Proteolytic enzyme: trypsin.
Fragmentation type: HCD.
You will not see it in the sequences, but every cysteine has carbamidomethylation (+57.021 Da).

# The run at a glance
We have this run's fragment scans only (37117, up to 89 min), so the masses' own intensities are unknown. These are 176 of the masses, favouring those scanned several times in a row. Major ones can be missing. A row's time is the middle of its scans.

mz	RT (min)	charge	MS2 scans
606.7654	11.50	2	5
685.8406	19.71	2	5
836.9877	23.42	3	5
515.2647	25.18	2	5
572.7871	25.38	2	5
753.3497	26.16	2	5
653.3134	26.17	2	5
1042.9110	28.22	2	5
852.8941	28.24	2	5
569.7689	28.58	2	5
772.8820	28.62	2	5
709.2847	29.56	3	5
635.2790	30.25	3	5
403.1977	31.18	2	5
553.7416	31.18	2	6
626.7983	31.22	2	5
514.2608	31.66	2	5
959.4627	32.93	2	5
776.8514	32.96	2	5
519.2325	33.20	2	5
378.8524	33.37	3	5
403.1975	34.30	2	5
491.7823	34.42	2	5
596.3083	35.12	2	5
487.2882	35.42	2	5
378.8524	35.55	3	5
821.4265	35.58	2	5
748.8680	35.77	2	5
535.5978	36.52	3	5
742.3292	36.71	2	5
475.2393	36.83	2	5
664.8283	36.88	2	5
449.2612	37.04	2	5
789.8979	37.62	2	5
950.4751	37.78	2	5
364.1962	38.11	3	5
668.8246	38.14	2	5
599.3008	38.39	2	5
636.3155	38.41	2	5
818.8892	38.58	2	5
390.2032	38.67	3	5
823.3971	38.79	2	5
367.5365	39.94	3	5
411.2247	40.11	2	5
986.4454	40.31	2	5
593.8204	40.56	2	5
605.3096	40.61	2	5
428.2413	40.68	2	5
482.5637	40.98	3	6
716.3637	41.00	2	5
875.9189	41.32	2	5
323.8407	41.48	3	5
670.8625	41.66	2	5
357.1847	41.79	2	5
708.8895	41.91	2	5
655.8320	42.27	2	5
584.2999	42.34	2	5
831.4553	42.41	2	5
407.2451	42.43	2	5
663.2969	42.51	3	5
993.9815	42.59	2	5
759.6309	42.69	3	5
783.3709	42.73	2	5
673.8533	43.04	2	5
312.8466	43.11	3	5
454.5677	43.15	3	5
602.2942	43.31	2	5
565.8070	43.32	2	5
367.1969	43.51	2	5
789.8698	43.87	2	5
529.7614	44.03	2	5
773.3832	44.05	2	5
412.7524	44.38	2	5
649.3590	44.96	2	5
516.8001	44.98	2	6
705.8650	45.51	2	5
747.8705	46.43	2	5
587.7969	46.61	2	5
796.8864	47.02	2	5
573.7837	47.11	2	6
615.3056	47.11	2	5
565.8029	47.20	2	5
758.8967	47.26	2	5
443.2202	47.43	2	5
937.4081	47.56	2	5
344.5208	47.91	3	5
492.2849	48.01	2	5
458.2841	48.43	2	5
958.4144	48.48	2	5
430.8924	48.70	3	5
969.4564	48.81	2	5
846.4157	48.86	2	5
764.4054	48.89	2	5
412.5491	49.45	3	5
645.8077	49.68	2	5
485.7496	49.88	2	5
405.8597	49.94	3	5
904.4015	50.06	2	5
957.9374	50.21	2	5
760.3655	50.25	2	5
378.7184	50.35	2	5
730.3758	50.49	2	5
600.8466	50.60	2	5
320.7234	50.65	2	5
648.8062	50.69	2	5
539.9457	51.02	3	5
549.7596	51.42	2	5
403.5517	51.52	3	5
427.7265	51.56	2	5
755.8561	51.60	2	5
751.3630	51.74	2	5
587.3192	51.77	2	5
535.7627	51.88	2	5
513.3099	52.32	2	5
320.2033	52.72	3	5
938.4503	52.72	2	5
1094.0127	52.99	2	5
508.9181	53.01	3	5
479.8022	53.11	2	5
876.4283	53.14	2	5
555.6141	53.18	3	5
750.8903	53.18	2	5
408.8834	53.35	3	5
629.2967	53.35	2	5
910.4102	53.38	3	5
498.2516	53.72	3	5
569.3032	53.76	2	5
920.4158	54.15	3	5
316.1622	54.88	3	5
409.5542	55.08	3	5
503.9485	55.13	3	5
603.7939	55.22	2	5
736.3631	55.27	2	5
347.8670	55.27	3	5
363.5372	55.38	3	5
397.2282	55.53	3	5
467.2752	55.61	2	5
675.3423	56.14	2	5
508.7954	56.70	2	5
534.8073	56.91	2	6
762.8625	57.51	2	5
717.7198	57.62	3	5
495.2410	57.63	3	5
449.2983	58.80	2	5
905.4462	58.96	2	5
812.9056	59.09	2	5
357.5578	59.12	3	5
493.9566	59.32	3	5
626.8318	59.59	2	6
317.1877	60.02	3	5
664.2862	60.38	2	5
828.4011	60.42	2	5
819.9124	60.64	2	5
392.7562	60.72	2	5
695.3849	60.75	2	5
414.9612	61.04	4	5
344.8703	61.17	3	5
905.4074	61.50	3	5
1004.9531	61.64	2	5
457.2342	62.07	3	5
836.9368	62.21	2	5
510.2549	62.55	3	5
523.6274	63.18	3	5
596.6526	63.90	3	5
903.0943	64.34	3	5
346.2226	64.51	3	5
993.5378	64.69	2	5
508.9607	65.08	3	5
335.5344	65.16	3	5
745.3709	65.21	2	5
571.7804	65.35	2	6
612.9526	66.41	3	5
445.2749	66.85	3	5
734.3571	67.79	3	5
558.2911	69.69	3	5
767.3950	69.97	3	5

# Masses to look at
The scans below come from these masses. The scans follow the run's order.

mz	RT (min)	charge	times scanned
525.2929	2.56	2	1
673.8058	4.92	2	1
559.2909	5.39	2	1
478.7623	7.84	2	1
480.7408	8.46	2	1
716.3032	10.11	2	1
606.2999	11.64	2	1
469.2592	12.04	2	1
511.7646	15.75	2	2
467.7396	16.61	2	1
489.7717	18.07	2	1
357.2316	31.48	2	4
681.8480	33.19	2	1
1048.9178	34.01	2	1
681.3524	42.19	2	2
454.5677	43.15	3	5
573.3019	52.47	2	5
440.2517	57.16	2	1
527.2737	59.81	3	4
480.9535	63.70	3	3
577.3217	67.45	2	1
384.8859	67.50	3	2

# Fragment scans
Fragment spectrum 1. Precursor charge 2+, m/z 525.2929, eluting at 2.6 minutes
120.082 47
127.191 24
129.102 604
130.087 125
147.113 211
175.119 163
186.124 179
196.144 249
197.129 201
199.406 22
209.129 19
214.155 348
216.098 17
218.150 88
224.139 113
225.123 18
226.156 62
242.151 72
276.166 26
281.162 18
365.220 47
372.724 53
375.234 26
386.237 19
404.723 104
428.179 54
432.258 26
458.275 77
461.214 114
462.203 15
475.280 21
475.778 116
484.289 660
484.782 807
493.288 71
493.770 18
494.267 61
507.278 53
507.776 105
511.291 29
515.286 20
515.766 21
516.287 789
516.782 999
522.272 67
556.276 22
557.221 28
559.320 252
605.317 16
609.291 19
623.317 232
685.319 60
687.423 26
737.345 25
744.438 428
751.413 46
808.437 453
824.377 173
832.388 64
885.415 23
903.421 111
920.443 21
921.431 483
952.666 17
Interpretation: QIGKTM[+15.9949]VTR
How sure: near certain, 98%
Explained peaks: [(516.78, "p-NH3++"), (516.29, "p-H2O++"), (808.44, "y7+"), (744.44, "y7-CH4SO+"), (214.16, "a2+"), (559.32, "y5-CH4SO+"), (623.32, "y5+"), (175.12, "y1+"), (224.14, "b2-H2O+"), (404.72, "y7++"), (458.28, "y4-CH4SO+"), (242.15, "b2+"), (522.27, "y4+"), (372.72, "y7-CH4SO++"), (751.41, "y6+"), (511.29, "b5-NH3+"), (375.23, "y3+"), (276.17, "y2+"), (225.12, "b2-NH3+"), (281.16, "b3-H2O+"), (605.32, "y5-H2O+")]

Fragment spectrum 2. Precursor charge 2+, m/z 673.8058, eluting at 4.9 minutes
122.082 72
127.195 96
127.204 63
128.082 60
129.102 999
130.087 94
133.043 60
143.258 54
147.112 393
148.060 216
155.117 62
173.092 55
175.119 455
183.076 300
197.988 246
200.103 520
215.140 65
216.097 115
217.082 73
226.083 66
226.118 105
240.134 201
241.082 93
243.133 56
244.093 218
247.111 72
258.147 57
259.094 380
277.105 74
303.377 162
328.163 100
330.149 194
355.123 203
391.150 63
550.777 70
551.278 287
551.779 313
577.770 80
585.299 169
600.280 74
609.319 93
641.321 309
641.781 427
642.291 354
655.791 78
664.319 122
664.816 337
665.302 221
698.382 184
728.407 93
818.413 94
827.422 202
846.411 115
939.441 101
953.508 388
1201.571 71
Interpretation: not identified

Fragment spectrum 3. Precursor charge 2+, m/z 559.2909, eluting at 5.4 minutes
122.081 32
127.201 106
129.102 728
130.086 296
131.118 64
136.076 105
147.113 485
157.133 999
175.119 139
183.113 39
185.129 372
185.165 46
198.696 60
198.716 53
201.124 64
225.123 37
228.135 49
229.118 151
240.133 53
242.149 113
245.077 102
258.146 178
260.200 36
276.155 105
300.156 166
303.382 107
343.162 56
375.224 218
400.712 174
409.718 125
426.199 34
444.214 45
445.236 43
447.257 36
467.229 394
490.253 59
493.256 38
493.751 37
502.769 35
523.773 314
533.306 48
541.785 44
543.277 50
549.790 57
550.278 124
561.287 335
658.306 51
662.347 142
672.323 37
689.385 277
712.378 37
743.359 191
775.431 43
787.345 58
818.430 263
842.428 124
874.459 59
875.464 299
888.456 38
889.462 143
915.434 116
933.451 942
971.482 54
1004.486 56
Interpretation: ALDEKADVEK
How sure: near certain, 99%
Explained peaks: [(157.13, "a2+"), (933.45, "y8+"), (129.10, "y1-H2O+"), (147.11, "y1+"), (467.23, "y8++"), (185.13, "b2+"), (561.29, "y5+"), (523.77, "y9++"), (130.09, "y1-NH3+"), (689.39, "y6+"), (818.43, "y7+"), (375.22, "y3+"), (743.36, "b7+"), (258.15, "y2-H2O+"), (400.71, "y7-H2O++"), (300.16, "b3+"), (229.12, "internal LD"), (409.72, "y7++"), (842.43, "b8+"), (915.43, "y8-H2O+"), (276.16, "y2+"), (245.08, "internal DE"), (201.12, "internal LD-CO"), (490.25, "y4+"), (543.28, "y5-H2O+")]

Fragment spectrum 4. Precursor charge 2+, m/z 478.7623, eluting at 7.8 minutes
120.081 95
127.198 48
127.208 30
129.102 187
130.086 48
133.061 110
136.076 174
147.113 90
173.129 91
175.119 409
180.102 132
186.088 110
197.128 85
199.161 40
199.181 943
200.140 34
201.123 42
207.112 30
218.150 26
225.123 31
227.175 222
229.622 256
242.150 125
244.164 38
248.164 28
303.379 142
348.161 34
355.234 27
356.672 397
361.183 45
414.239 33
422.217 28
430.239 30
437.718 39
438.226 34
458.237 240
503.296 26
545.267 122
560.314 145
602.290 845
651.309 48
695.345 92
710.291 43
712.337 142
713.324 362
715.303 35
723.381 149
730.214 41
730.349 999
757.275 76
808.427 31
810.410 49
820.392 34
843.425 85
Interpretation: IIQGSPADR
How sure: near certain, 99%
Explained peaks: [(730.35, "y7+"), (199.18, "a2+"), (602.29, "y6+"), (175.12, "y1+"), (356.67, "y7-H2O++"), (713.32, "y7-NH3+"), (229.62, "y4++"), (458.24, "y4+"), (227.18, "b2+"), (712.34, "y7-H2O+"), (242.15, "internal IQ"), (545.27, "y5+"), (186.09, "internal QG"), (843.43, "y8+"), (361.18, "y3+"), (422.22, "y8++"), (355.23, "b3+")]

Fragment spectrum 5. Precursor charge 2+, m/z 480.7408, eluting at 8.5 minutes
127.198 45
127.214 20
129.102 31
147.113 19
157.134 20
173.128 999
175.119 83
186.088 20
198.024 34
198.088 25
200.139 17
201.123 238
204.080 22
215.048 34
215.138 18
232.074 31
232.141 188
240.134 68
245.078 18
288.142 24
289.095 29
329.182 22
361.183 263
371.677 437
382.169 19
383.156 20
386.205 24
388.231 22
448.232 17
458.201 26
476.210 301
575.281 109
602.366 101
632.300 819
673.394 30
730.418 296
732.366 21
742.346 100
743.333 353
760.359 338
Interpretation: SLQGVDEGR
How sure: near certain, 99%
Explained peaks: [(173.13, "a2+"), (632.30, "y6+"), (371.68, "y7-H2O++"), (743.33, "y7-NH3+"), (760.36, "y7+"), (476.21, "y4+"), (361.18, "y3+"), (201.12, "b2+"), (232.14, "y2+"), (575.28, "y5+"), (742.35, "y7-H2O+"), (175.12, "y1+"), (458.20, "y4-H2O+"), (386.21, "b4+"), (288.14, "y5++"), (329.18, "b3+"), (186.09, "internal QG"), (245.08, "internal DE")]

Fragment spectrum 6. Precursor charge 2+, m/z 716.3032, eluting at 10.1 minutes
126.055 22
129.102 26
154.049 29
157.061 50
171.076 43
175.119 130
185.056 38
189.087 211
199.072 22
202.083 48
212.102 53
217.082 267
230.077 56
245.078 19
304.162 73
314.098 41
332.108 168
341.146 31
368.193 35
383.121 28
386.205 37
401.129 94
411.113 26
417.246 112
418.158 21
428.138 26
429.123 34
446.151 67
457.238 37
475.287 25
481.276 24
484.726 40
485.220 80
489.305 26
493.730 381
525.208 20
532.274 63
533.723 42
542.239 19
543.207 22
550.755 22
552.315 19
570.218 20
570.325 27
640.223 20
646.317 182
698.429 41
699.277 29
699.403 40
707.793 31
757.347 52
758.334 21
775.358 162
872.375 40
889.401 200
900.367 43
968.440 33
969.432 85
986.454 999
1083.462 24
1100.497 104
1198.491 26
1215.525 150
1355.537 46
Interpretation: SEDNPNENDLER
How sure: near certain, 99%
Explained peaks: [(986.45, "y8+"), (493.73, "y8++"), (217.08, "b2+"), (189.09, "a2+"), (889.40, "y7+"), (646.32, "y5+"), (332.11, "b3+"), (775.36, "y6+"), (1215.53, "y10+"), (175.12, "y1+"), (417.25, "y3+"), (1100.50, "y9+"), (969.43, "y8-NH3+"), (485.22, "y8-NH3++"), (304.16, "y2+"), (446.15, "b4+"), (532.27, "y4+"), (230.08, "internal DN"), (212.10, "internal NP"), (757.35, "y6-H2O+"), (202.08, "internal DN-CO"), (314.10, "b3-H2O+"), (872.38, "y7-NH3+"), (484.73, "y8-H2O++"), (429.12, "b4-NH3+"), (968.44, "y8-H2O+"), (341.15, "internal PNE"), (707.79, "p-NH3++"), (428.14, "b4-H2O+"), (1198.49, "y10-NH3+"), (1083.46, "y9-NH3+"), (543.21, "b5+"), (550.76, "y9++"), (199.07, "b2-H2O+"), (418.16, "a4+"), (758.33, "y6-NH3+"), (640.22, "b6-NH3+"), (570.22, "internal PNEND"), (542.24, "y9-NH3++"), (245.08, "internal ED")]

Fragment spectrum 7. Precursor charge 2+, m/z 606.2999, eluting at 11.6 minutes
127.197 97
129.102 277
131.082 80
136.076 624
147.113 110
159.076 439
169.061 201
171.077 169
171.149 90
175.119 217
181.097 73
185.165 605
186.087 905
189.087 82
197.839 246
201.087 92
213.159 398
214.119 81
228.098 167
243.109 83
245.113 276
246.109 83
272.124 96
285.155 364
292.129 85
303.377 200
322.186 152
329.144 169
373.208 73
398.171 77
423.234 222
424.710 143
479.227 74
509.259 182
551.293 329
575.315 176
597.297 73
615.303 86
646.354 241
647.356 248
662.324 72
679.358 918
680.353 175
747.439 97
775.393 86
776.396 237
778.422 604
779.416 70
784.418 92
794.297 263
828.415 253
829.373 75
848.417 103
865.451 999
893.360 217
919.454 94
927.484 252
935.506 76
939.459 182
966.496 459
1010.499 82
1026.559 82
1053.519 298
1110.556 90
Interpretation: TGSTSVQQTFR
How sure: very likely, 90%
Explained peaks: [(865.45, "y7+"), (679.36, "y5+"), (778.42, "y6+"), (966.50, "y8+"), (159.08, "b2+"), (551.29, "y4+"), (1053.52, "y9+"), (423.23, "y3+"), (175.12, "y1+"), (329.14, "b4-H2O+"), (228.10, "b3-H2O+"), (322.19, "y2+"), (424.71, "y7-NH3++"), (848.42, "y7-NH3+"), (1110.56, "y10+"), (246.11, "b3+"), (131.08, "a2+"), (597.30, "p-H2O++"), (662.32, "y5-NH3+")]

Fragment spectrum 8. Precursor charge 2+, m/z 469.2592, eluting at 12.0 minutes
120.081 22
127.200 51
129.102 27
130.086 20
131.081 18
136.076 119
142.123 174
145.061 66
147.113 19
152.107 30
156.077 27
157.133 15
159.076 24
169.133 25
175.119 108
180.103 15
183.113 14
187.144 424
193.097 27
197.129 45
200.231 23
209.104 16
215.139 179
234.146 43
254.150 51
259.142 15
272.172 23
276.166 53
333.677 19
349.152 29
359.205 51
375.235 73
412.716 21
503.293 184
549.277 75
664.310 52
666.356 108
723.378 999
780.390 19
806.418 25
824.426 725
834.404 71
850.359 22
Interpretation: ITGYQVTR
How sure: near certain, 99%
Explained peaks: [(723.38, "y6+"), (824.43, "y7+"), (187.14, "a2+"), (503.29, "y4+"), (215.14, "b2+"), (136.08, "imm. Y"), (666.36, "y5+"), (175.12, "y1+"), (375.24, "y3+"), (276.17, "y2+"), (254.15, "b3-H2O+"), (197.13, "b2-H2O+"), (349.15, "internal GYQ"), (806.42, "y7-H2O+"), (159.08, "internal TG"), (412.72, "y7++"), (131.08, "internal TG-CO"), (259.14, "y2-NH3+")]

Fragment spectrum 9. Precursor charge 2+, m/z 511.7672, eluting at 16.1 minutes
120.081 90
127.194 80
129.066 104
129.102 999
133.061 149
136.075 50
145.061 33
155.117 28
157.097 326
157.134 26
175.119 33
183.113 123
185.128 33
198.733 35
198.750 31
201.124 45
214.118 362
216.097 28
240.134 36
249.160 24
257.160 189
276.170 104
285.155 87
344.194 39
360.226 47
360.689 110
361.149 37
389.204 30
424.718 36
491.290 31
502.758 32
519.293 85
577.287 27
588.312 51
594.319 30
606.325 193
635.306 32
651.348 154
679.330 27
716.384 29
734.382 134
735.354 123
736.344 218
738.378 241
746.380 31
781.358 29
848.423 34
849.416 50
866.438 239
Interpretation: GVGASGSFKVN
How sure: near certain, 99%
Explained peaks: [(129.10, "a2+"), (214.12, "b3+"), (157.10, "b2+"), (738.38, "y7+"), (866.44, "y9+"), (257.16, "a4+"), (651.35, "y6+"), (133.06, "y1+"), (360.69, "y7-H2O++"), (129.07, "internal GA"), (276.17, "internal FK"), (120.08, "imm. F"), (285.16, "b4+"), (849.42, "y9-NH3+"), (360.23, "y3+"), (424.72, "y9-H2O++"), (848.42, "y9-H2O+"), (145.06, "internal SG"), (502.76, "p-H2O++"), (594.32, "y5+"), (216.10, "internal GAS")]

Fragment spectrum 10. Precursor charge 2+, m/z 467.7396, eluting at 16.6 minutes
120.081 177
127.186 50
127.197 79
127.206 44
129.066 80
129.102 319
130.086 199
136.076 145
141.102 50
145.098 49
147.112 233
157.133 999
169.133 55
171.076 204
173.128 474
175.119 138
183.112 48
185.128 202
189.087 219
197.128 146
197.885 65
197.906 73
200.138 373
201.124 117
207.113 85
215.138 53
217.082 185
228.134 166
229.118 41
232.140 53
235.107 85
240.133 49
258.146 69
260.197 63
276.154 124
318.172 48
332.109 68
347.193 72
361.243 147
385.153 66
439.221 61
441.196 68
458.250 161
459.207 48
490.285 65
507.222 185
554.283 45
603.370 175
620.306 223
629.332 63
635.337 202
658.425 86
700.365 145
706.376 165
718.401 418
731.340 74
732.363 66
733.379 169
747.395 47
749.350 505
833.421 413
Interpretation: TDDLETIK
How sure: near certain, 99%
Explained peaks: [(718.40, "y6+"), (833.42, "y7+"), (129.10, "y1-H2O+"), (147.11, "y1+"), (189.09, "a2+"), (130.09, "y1-NH3+"), (217.08, "b2+"), (603.37, "y5+"), (361.24, "y3+"), (332.11, "b3+"), (490.29, "y4+"), (260.20, "y2+"), (459.21, "internal DLET")]

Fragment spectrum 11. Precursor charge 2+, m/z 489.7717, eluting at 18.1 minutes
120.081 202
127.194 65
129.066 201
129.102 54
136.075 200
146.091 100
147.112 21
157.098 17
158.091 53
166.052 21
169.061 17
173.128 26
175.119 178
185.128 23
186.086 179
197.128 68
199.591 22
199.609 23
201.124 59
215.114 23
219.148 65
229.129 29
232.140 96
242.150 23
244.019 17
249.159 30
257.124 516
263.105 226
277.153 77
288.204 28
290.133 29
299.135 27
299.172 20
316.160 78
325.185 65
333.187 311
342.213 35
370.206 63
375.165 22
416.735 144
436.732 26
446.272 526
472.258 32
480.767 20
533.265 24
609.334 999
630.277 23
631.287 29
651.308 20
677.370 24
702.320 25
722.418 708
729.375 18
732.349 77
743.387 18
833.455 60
Interpretation: AGQLYITGR
How sure: near certain, 99%
Explained peaks: [(609.33, "y5+"), (722.42, "y6+"), (446.27, "y4+"), (257.12, "b3+"), (333.19, "y3+"), (129.07, "b2+"), (136.08, "imm. Y"), (186.09, "internal GQ"), (175.12, "y1+"), (416.74, "y7-H2O++"), (232.14, "y2+"), (316.16, "y3-NH3+"), (277.15, "internal LY"), (370.21, "b4+"), (833.46, "y7-NH3+"), (158.09, "y1-NH3+"), (342.21, "a4+"), (249.16, "internal LY-CO"), (229.13, "a3+"), (533.27, "b5+"), (242.15, "internal QL"), (215.11, "y2-NH3+"), (299.17, "internal GQL"), (480.77, "p-H2O++")]

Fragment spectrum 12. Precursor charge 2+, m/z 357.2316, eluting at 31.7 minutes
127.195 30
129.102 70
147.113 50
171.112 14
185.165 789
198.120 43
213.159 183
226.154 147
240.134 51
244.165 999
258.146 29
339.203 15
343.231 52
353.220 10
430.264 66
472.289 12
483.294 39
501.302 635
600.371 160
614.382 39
Interpretation: no peptide assigned

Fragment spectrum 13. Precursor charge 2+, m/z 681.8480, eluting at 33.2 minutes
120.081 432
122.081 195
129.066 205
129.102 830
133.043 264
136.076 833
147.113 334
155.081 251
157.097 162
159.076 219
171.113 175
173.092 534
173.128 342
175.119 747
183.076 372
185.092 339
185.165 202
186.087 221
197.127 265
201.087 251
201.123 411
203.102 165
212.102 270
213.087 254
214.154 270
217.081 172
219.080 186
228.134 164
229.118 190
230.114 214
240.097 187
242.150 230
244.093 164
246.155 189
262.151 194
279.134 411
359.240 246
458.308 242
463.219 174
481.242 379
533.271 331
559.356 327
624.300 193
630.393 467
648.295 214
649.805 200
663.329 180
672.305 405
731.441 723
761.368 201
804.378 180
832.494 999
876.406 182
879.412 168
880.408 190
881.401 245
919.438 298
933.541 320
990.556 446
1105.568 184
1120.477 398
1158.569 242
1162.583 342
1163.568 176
Interpretation: EAGDGTTTATVLAR
How sure: near certain, 99%
Explained peaks: [(832.49, "y8+"), (175.12, "y1+"), (731.44, "y7+"), (173.09, "a2+"), (630.39, "y6+"), (990.56, "y10+"), (183.08, "b2-H2O+"), (559.36, "y5+"), (933.54, "y9+"), (201.09, "b2+"), (359.24, "y3+"), (458.31, "y4+"), (230.11, "a3+"), (246.16, "y2+"), (240.10, "b3-H2O+"), (244.09, "internal AGD")]

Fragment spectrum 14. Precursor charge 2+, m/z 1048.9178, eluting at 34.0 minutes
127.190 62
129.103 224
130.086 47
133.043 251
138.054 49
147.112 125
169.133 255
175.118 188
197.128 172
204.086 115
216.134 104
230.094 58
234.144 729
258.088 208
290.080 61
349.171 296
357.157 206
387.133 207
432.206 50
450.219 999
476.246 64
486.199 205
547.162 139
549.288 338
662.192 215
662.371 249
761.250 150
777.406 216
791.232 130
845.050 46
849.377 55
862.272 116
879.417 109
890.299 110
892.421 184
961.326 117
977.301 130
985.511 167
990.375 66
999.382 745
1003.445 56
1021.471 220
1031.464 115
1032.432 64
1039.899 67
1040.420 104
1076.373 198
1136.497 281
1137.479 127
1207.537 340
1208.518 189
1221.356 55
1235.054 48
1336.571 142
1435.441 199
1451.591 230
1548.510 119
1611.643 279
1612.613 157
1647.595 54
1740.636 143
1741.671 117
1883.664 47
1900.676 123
Interpretation: VPCECDEADEDDLVTDSK
How sure: near certain, 99%
Explained peaks: [(450.22, "y4+"), (999.38, "y17++"), (234.14, "y2+"), (1207.54, "y11+"), (549.29, "y5+"), (349.17, "y3+"), (1136.50, "y10+"), (1611.64, "y14+"), (169.13, "a2+"), (133.04, "imm. C(cam)"), (662.37, "y6+"), (1451.59, "y13+"), (129.10, "y1-H2O+"), (1021.47, "y9+"), (777.41, "y7+"), (662.19, "internal PCECD"), (258.09, "internal PC"), (387.13, "internal PCE"), (357.16, "b3+"), (486.20, "b4+"), (1435.44, "b12+"), (1076.37, "b9+"), (892.42, "y8+"), (197.13, "b2+"), (761.25, "b6+"), (1336.57, "y12+"), (547.16, "internal PCEC"), (791.23, "internal PCECDE"), (147.11, "y1+"), (1900.68, "y16+"), (961.33, "b8+"), (890.30, "b7+"), (1040.42, "p-NH3++"), (216.13, "y2-H2O+"), (1039.90, "p-H2O++"), (990.38, "y17-H2O++"), (290.08, "internal CE"), (230.09, "internal PC-CO"), (1003.45, "y9-H2O+"), (1647.60, "b14+"), (432.21, "y4-H2O+"), (1883.66, "y16-NH3+"), (130.09, "y1-NH3+")]

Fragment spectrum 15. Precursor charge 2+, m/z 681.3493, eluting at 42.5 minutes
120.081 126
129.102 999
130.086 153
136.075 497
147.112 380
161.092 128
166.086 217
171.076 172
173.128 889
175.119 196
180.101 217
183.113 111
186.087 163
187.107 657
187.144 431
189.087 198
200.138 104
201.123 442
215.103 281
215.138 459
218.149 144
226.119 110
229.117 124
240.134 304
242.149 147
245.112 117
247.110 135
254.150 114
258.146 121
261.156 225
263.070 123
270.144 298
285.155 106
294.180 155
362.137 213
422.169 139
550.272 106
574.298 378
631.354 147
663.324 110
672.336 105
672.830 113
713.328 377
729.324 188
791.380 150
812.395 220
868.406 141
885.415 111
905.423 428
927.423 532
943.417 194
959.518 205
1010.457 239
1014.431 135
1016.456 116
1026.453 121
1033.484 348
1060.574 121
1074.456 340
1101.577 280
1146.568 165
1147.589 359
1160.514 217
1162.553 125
Interpretation: DVSTGDLKDAVNK
How sure: very likely, 85%
Next best: another sequence or form - long shot, 15%
Explained peaks: [(129.10, "y1-H2O+"), (187.11, "a2+"), (147.11, "y1+"), (574.30, "y11++"), (1147.59, "y11+"), (215.10, "b2+"), (261.16, "y2+"), (959.52, "y9+"), (130.09, "y1-NH3+"), (1060.57, "y10+"), (672.83, "p-NH3++"), (672.34, "p-H2O++")]

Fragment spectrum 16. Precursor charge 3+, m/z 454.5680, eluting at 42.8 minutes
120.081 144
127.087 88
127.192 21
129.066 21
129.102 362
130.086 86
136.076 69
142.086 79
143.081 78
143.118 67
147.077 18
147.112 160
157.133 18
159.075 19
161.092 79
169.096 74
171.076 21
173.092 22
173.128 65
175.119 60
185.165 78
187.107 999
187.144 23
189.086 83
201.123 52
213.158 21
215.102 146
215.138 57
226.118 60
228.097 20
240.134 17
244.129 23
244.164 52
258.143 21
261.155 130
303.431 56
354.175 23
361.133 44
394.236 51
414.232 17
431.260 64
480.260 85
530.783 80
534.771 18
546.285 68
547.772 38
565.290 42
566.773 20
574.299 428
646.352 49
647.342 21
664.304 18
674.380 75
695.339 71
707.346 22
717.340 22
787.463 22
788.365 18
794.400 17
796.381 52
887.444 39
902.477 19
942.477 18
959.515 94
Same neutral mass as scan 15, at another charge and at about the same time. Shared peaks include scan 15's b2+, y1+, y2+, y9+ and y11++.
Interpretation: DVSTGDLKDAVNK
How sure: near certain, 99%
Explained peaks: [(187.11, "a2+"), (574.30, "y11++"), (129.10, "y1-H2O+"), (147.11, "y1+"), (215.10, "b2+"), (261.16, "y2+"), (959.52, "y9+"), (130.09, "y1-NH3+"), (480.26, "y9++"), (189.09, "internal ST"), (530.78, "y10++"), (161.09, "internal ST-CO"), (674.38, "y6+"), (546.29, "y5+"), (431.26, "y4+"), (394.24, "y7++"), (361.13, "internal STGD"), (565.29, "y11-H2O++"), (244.13, "y2-NH3+"), (787.46, "y7+"), (171.08, "internal ST-H2O"), (159.08, "internal TG"), (942.48, "y9-NH3+"), (414.23, "y4-NH3+")]

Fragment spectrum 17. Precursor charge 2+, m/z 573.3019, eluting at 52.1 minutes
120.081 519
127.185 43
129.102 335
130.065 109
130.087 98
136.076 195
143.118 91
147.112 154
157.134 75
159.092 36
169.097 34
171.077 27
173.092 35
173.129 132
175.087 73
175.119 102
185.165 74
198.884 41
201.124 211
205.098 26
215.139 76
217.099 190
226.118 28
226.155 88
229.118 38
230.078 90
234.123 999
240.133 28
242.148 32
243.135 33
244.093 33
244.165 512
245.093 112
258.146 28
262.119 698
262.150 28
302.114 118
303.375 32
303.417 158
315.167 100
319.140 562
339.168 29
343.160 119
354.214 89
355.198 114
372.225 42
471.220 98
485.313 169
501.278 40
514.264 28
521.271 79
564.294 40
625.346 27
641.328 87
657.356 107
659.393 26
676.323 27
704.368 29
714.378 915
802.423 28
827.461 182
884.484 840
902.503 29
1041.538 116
Interpretation: NFGIGGDIQPK
How sure: near certain, 99%
Explained peaks: [(234.12, "a2+"), (714.38, "y7+"), (884.48, "y9+"), (262.12, "b2+"), (319.14, "b3+"), (120.08, "imm. F"), (244.17, "y2+"), (129.10, "y1-H2O+"), (201.12, "internal DI-CO"), (827.46, "y8+"), (485.31, "y4+"), (147.11, "y1+"), (343.16, "internal IGGD"), (302.11, "b3-NH3+"), (355.20, "y3-NH3+"), (245.09, "b2-NH3+"), (657.36, "y6+"), (130.09, "y1-NH3+"), (230.08, "internal GGD"), (354.21, "y3-H2O+"), (226.16, "y2-H2O+"), (372.23, "y3+"), (564.29, "p-H2O++"), (229.12, "internal DI"), (242.15, "internal IQ"), (226.12, "internal QP"), (205.10, "internal FG")]

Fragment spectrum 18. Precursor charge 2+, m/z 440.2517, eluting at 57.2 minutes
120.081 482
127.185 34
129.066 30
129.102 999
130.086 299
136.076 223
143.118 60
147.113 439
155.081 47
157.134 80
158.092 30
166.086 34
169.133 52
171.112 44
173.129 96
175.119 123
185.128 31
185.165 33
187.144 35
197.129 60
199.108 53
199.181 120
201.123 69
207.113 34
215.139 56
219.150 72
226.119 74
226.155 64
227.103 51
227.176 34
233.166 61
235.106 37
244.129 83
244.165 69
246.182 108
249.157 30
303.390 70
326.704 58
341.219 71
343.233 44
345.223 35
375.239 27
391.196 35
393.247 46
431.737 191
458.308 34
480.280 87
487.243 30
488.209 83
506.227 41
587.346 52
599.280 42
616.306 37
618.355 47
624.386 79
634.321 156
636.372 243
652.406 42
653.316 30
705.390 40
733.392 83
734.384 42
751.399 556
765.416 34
Interpretation: KDGVSFVK
How sure: near certain, 99%
Explained peaks: [(129.10, "y1-H2O+"), (751.40, "y7+"), (120.08, "imm. F"), (147.11, "y1+"), (130.09, "y1-NH3+"), (636.37, "y6+"), (431.74, "p-NH3++"), (634.32, "b6+"), (246.18, "y2+"), (480.28, "y4+"), (733.39, "b7+"), (244.13, "b2+"), (226.12, "b2-H2O+"), (227.10, "b2-NH3+"), (618.36, "y6-H2O+"), (393.25, "y3+"), (705.39, "a7+"), (235.11, "internal SF"), (616.31, "b6-H2O+"), (391.20, "internal GVSF"), (207.11, "internal SF-CO"), (375.24, "y3-H2O+")]

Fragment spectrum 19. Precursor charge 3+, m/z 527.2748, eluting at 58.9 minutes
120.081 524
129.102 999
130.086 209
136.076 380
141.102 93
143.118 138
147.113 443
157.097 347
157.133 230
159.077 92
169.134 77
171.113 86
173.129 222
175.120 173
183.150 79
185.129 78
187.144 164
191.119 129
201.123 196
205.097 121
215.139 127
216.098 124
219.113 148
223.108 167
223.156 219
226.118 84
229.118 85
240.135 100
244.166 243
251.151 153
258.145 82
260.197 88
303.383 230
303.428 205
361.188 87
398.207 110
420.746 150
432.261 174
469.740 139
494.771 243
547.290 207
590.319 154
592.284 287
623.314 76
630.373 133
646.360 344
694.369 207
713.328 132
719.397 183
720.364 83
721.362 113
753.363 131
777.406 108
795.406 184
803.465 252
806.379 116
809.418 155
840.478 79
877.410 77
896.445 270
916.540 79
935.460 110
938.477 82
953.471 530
Interpretation: RGYTNVDALDVTQK
How sure: very likely, 90%
Explained peaks: [(129.10, "y1-H2O+"), (147.11, "y1+"), (136.08, "imm. Y"), (592.28, "b5+"), (494.77, "y9++"), (130.09, "y1-NH3+"), (590.32, "y5+"), (806.38, "b7+"), (258.15, "y2-NH3+"), (877.41, "b8+")]

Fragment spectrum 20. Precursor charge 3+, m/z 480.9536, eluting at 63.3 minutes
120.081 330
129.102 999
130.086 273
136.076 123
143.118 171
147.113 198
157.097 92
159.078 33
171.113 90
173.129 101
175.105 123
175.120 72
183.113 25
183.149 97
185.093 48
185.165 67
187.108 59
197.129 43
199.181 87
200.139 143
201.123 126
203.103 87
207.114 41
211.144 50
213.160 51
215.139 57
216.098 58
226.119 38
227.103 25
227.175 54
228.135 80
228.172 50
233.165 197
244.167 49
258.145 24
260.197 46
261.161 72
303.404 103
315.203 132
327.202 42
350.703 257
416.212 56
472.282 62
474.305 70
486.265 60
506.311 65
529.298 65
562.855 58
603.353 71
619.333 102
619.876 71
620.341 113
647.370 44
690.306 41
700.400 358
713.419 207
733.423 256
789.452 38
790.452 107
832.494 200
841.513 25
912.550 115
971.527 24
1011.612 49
Interpretation: TTNLVAKPDQLIK
How sure: near certain, 99%
Explained peaks: [(129.10, "y1-H2O+"), (130.09, "y1-NH3+"), (713.42, "y6+"), (147.11, "y1+"), (175.11, "a2+"), (912.55, "y8+"), (203.10, "b2+"), (619.88, "y11++"), (529.30, "b5+"), (506.31, "y9++"), (562.86, "y10++"), (1011.61, "y9+"), (185.09, "b2-H2O+"), (260.20, "y2+"), (327.20, "internal NLV"), (841.51, "y7+")]
Likely co-fragmented peptide: KVIFSAPAK, 2+, precursor 480.80. Ions: b2+ 228.17, y3+ 315.20, y6+ 620.34, y7+ 733.42, y8+ 832.49

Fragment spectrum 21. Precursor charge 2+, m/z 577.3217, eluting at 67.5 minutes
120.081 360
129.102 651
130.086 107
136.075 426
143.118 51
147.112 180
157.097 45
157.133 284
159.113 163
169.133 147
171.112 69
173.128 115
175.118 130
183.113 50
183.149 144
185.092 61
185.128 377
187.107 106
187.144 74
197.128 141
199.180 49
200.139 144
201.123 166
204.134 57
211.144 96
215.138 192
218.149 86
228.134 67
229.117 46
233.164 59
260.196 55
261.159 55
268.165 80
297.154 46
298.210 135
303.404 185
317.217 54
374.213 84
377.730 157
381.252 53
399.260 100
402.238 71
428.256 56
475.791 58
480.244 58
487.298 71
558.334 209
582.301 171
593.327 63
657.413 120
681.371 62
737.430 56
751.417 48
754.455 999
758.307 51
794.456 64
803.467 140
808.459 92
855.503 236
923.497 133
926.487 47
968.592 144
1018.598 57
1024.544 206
Interpretation: KTELVPYFR with an M+1 precursor
How sure: very likely, 90%
Explained peaks: [(136.08, "imm. Y"), (120.08, "imm. F"), (1024.54, "y8+"), (582.30, "y4+"), (923.50, "y7+"), (175.12, "y1+"), (794.46, "y6+"), (681.37, "y5+")]

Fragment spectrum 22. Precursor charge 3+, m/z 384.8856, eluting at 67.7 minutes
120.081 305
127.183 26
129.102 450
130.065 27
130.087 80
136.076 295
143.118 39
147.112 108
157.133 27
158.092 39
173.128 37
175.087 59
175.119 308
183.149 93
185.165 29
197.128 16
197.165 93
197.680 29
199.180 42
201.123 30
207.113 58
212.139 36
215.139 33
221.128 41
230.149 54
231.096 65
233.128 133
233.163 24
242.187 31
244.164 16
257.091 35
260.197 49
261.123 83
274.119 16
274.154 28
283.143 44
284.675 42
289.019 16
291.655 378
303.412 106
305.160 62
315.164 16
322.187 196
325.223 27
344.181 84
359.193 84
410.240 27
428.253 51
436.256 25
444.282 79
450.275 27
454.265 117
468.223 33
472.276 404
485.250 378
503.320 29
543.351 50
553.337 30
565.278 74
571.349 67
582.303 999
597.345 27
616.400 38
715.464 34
Interpretation: KTELVPYFR
How sure: near certain, 99%
Explained peaks: [(582.30, "y4+"), (472.28, "b4+"), (485.25, "y3+"), (291.66, "y4++"), (175.12, "y1+"), (120.08, "imm. F"), (136.08, "imm. Y"), (322.19, "y2+"), (233.13, "internal PY-CO"), (454.27, "b4-H2O+"), (359.19, "b3+"), (344.18, "internal TEL"), (261.12, "internal PY"), (444.28, "a4+"), (565.28, "y4-NH3+"), (571.35, "b5+"), (231.10, "internal TE"), (305.16, "y2-NH3+"), (230.15, "b2+"), (543.35, "a5+"), (283.14, "y4-NH3++"), (158.09, "y1-NH3+"), (212.14, "b2-H2O+"), (468.22, "y3-NH3+"), (553.34, "b5-H2O+"), (197.13, "internal VP")]

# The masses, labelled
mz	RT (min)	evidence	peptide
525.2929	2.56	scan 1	QIGKTM[+15.9949]VTR
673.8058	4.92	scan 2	unknown
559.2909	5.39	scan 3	ALDEKADVEK
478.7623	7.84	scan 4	IIQGSPADR
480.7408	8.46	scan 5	SLQGVDEGR
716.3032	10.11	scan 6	SEDNPNENDLER
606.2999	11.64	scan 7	TGSTSVQQTFR
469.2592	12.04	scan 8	ITGYQVTR
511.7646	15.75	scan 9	GVGASGSFKVN
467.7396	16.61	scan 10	TDDLETIK
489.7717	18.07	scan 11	AGQLYITGR
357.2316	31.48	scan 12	unknown
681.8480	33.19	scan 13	EAGDGTTTATVLAR
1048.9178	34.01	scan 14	VPCECDEADEDDLVTDSK
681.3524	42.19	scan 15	DVSTGDLKDAVNK
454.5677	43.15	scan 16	DVSTGDLKDAVNK
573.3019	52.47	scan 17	NFGIGGDIQPK
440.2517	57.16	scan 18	KDGVSFVK
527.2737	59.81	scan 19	RGYTNVDALDVTQK
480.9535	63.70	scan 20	TTNLVAKPDQLIK
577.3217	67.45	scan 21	KTELVPYFR with an M+1 precursor
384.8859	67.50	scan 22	KTELVPYFR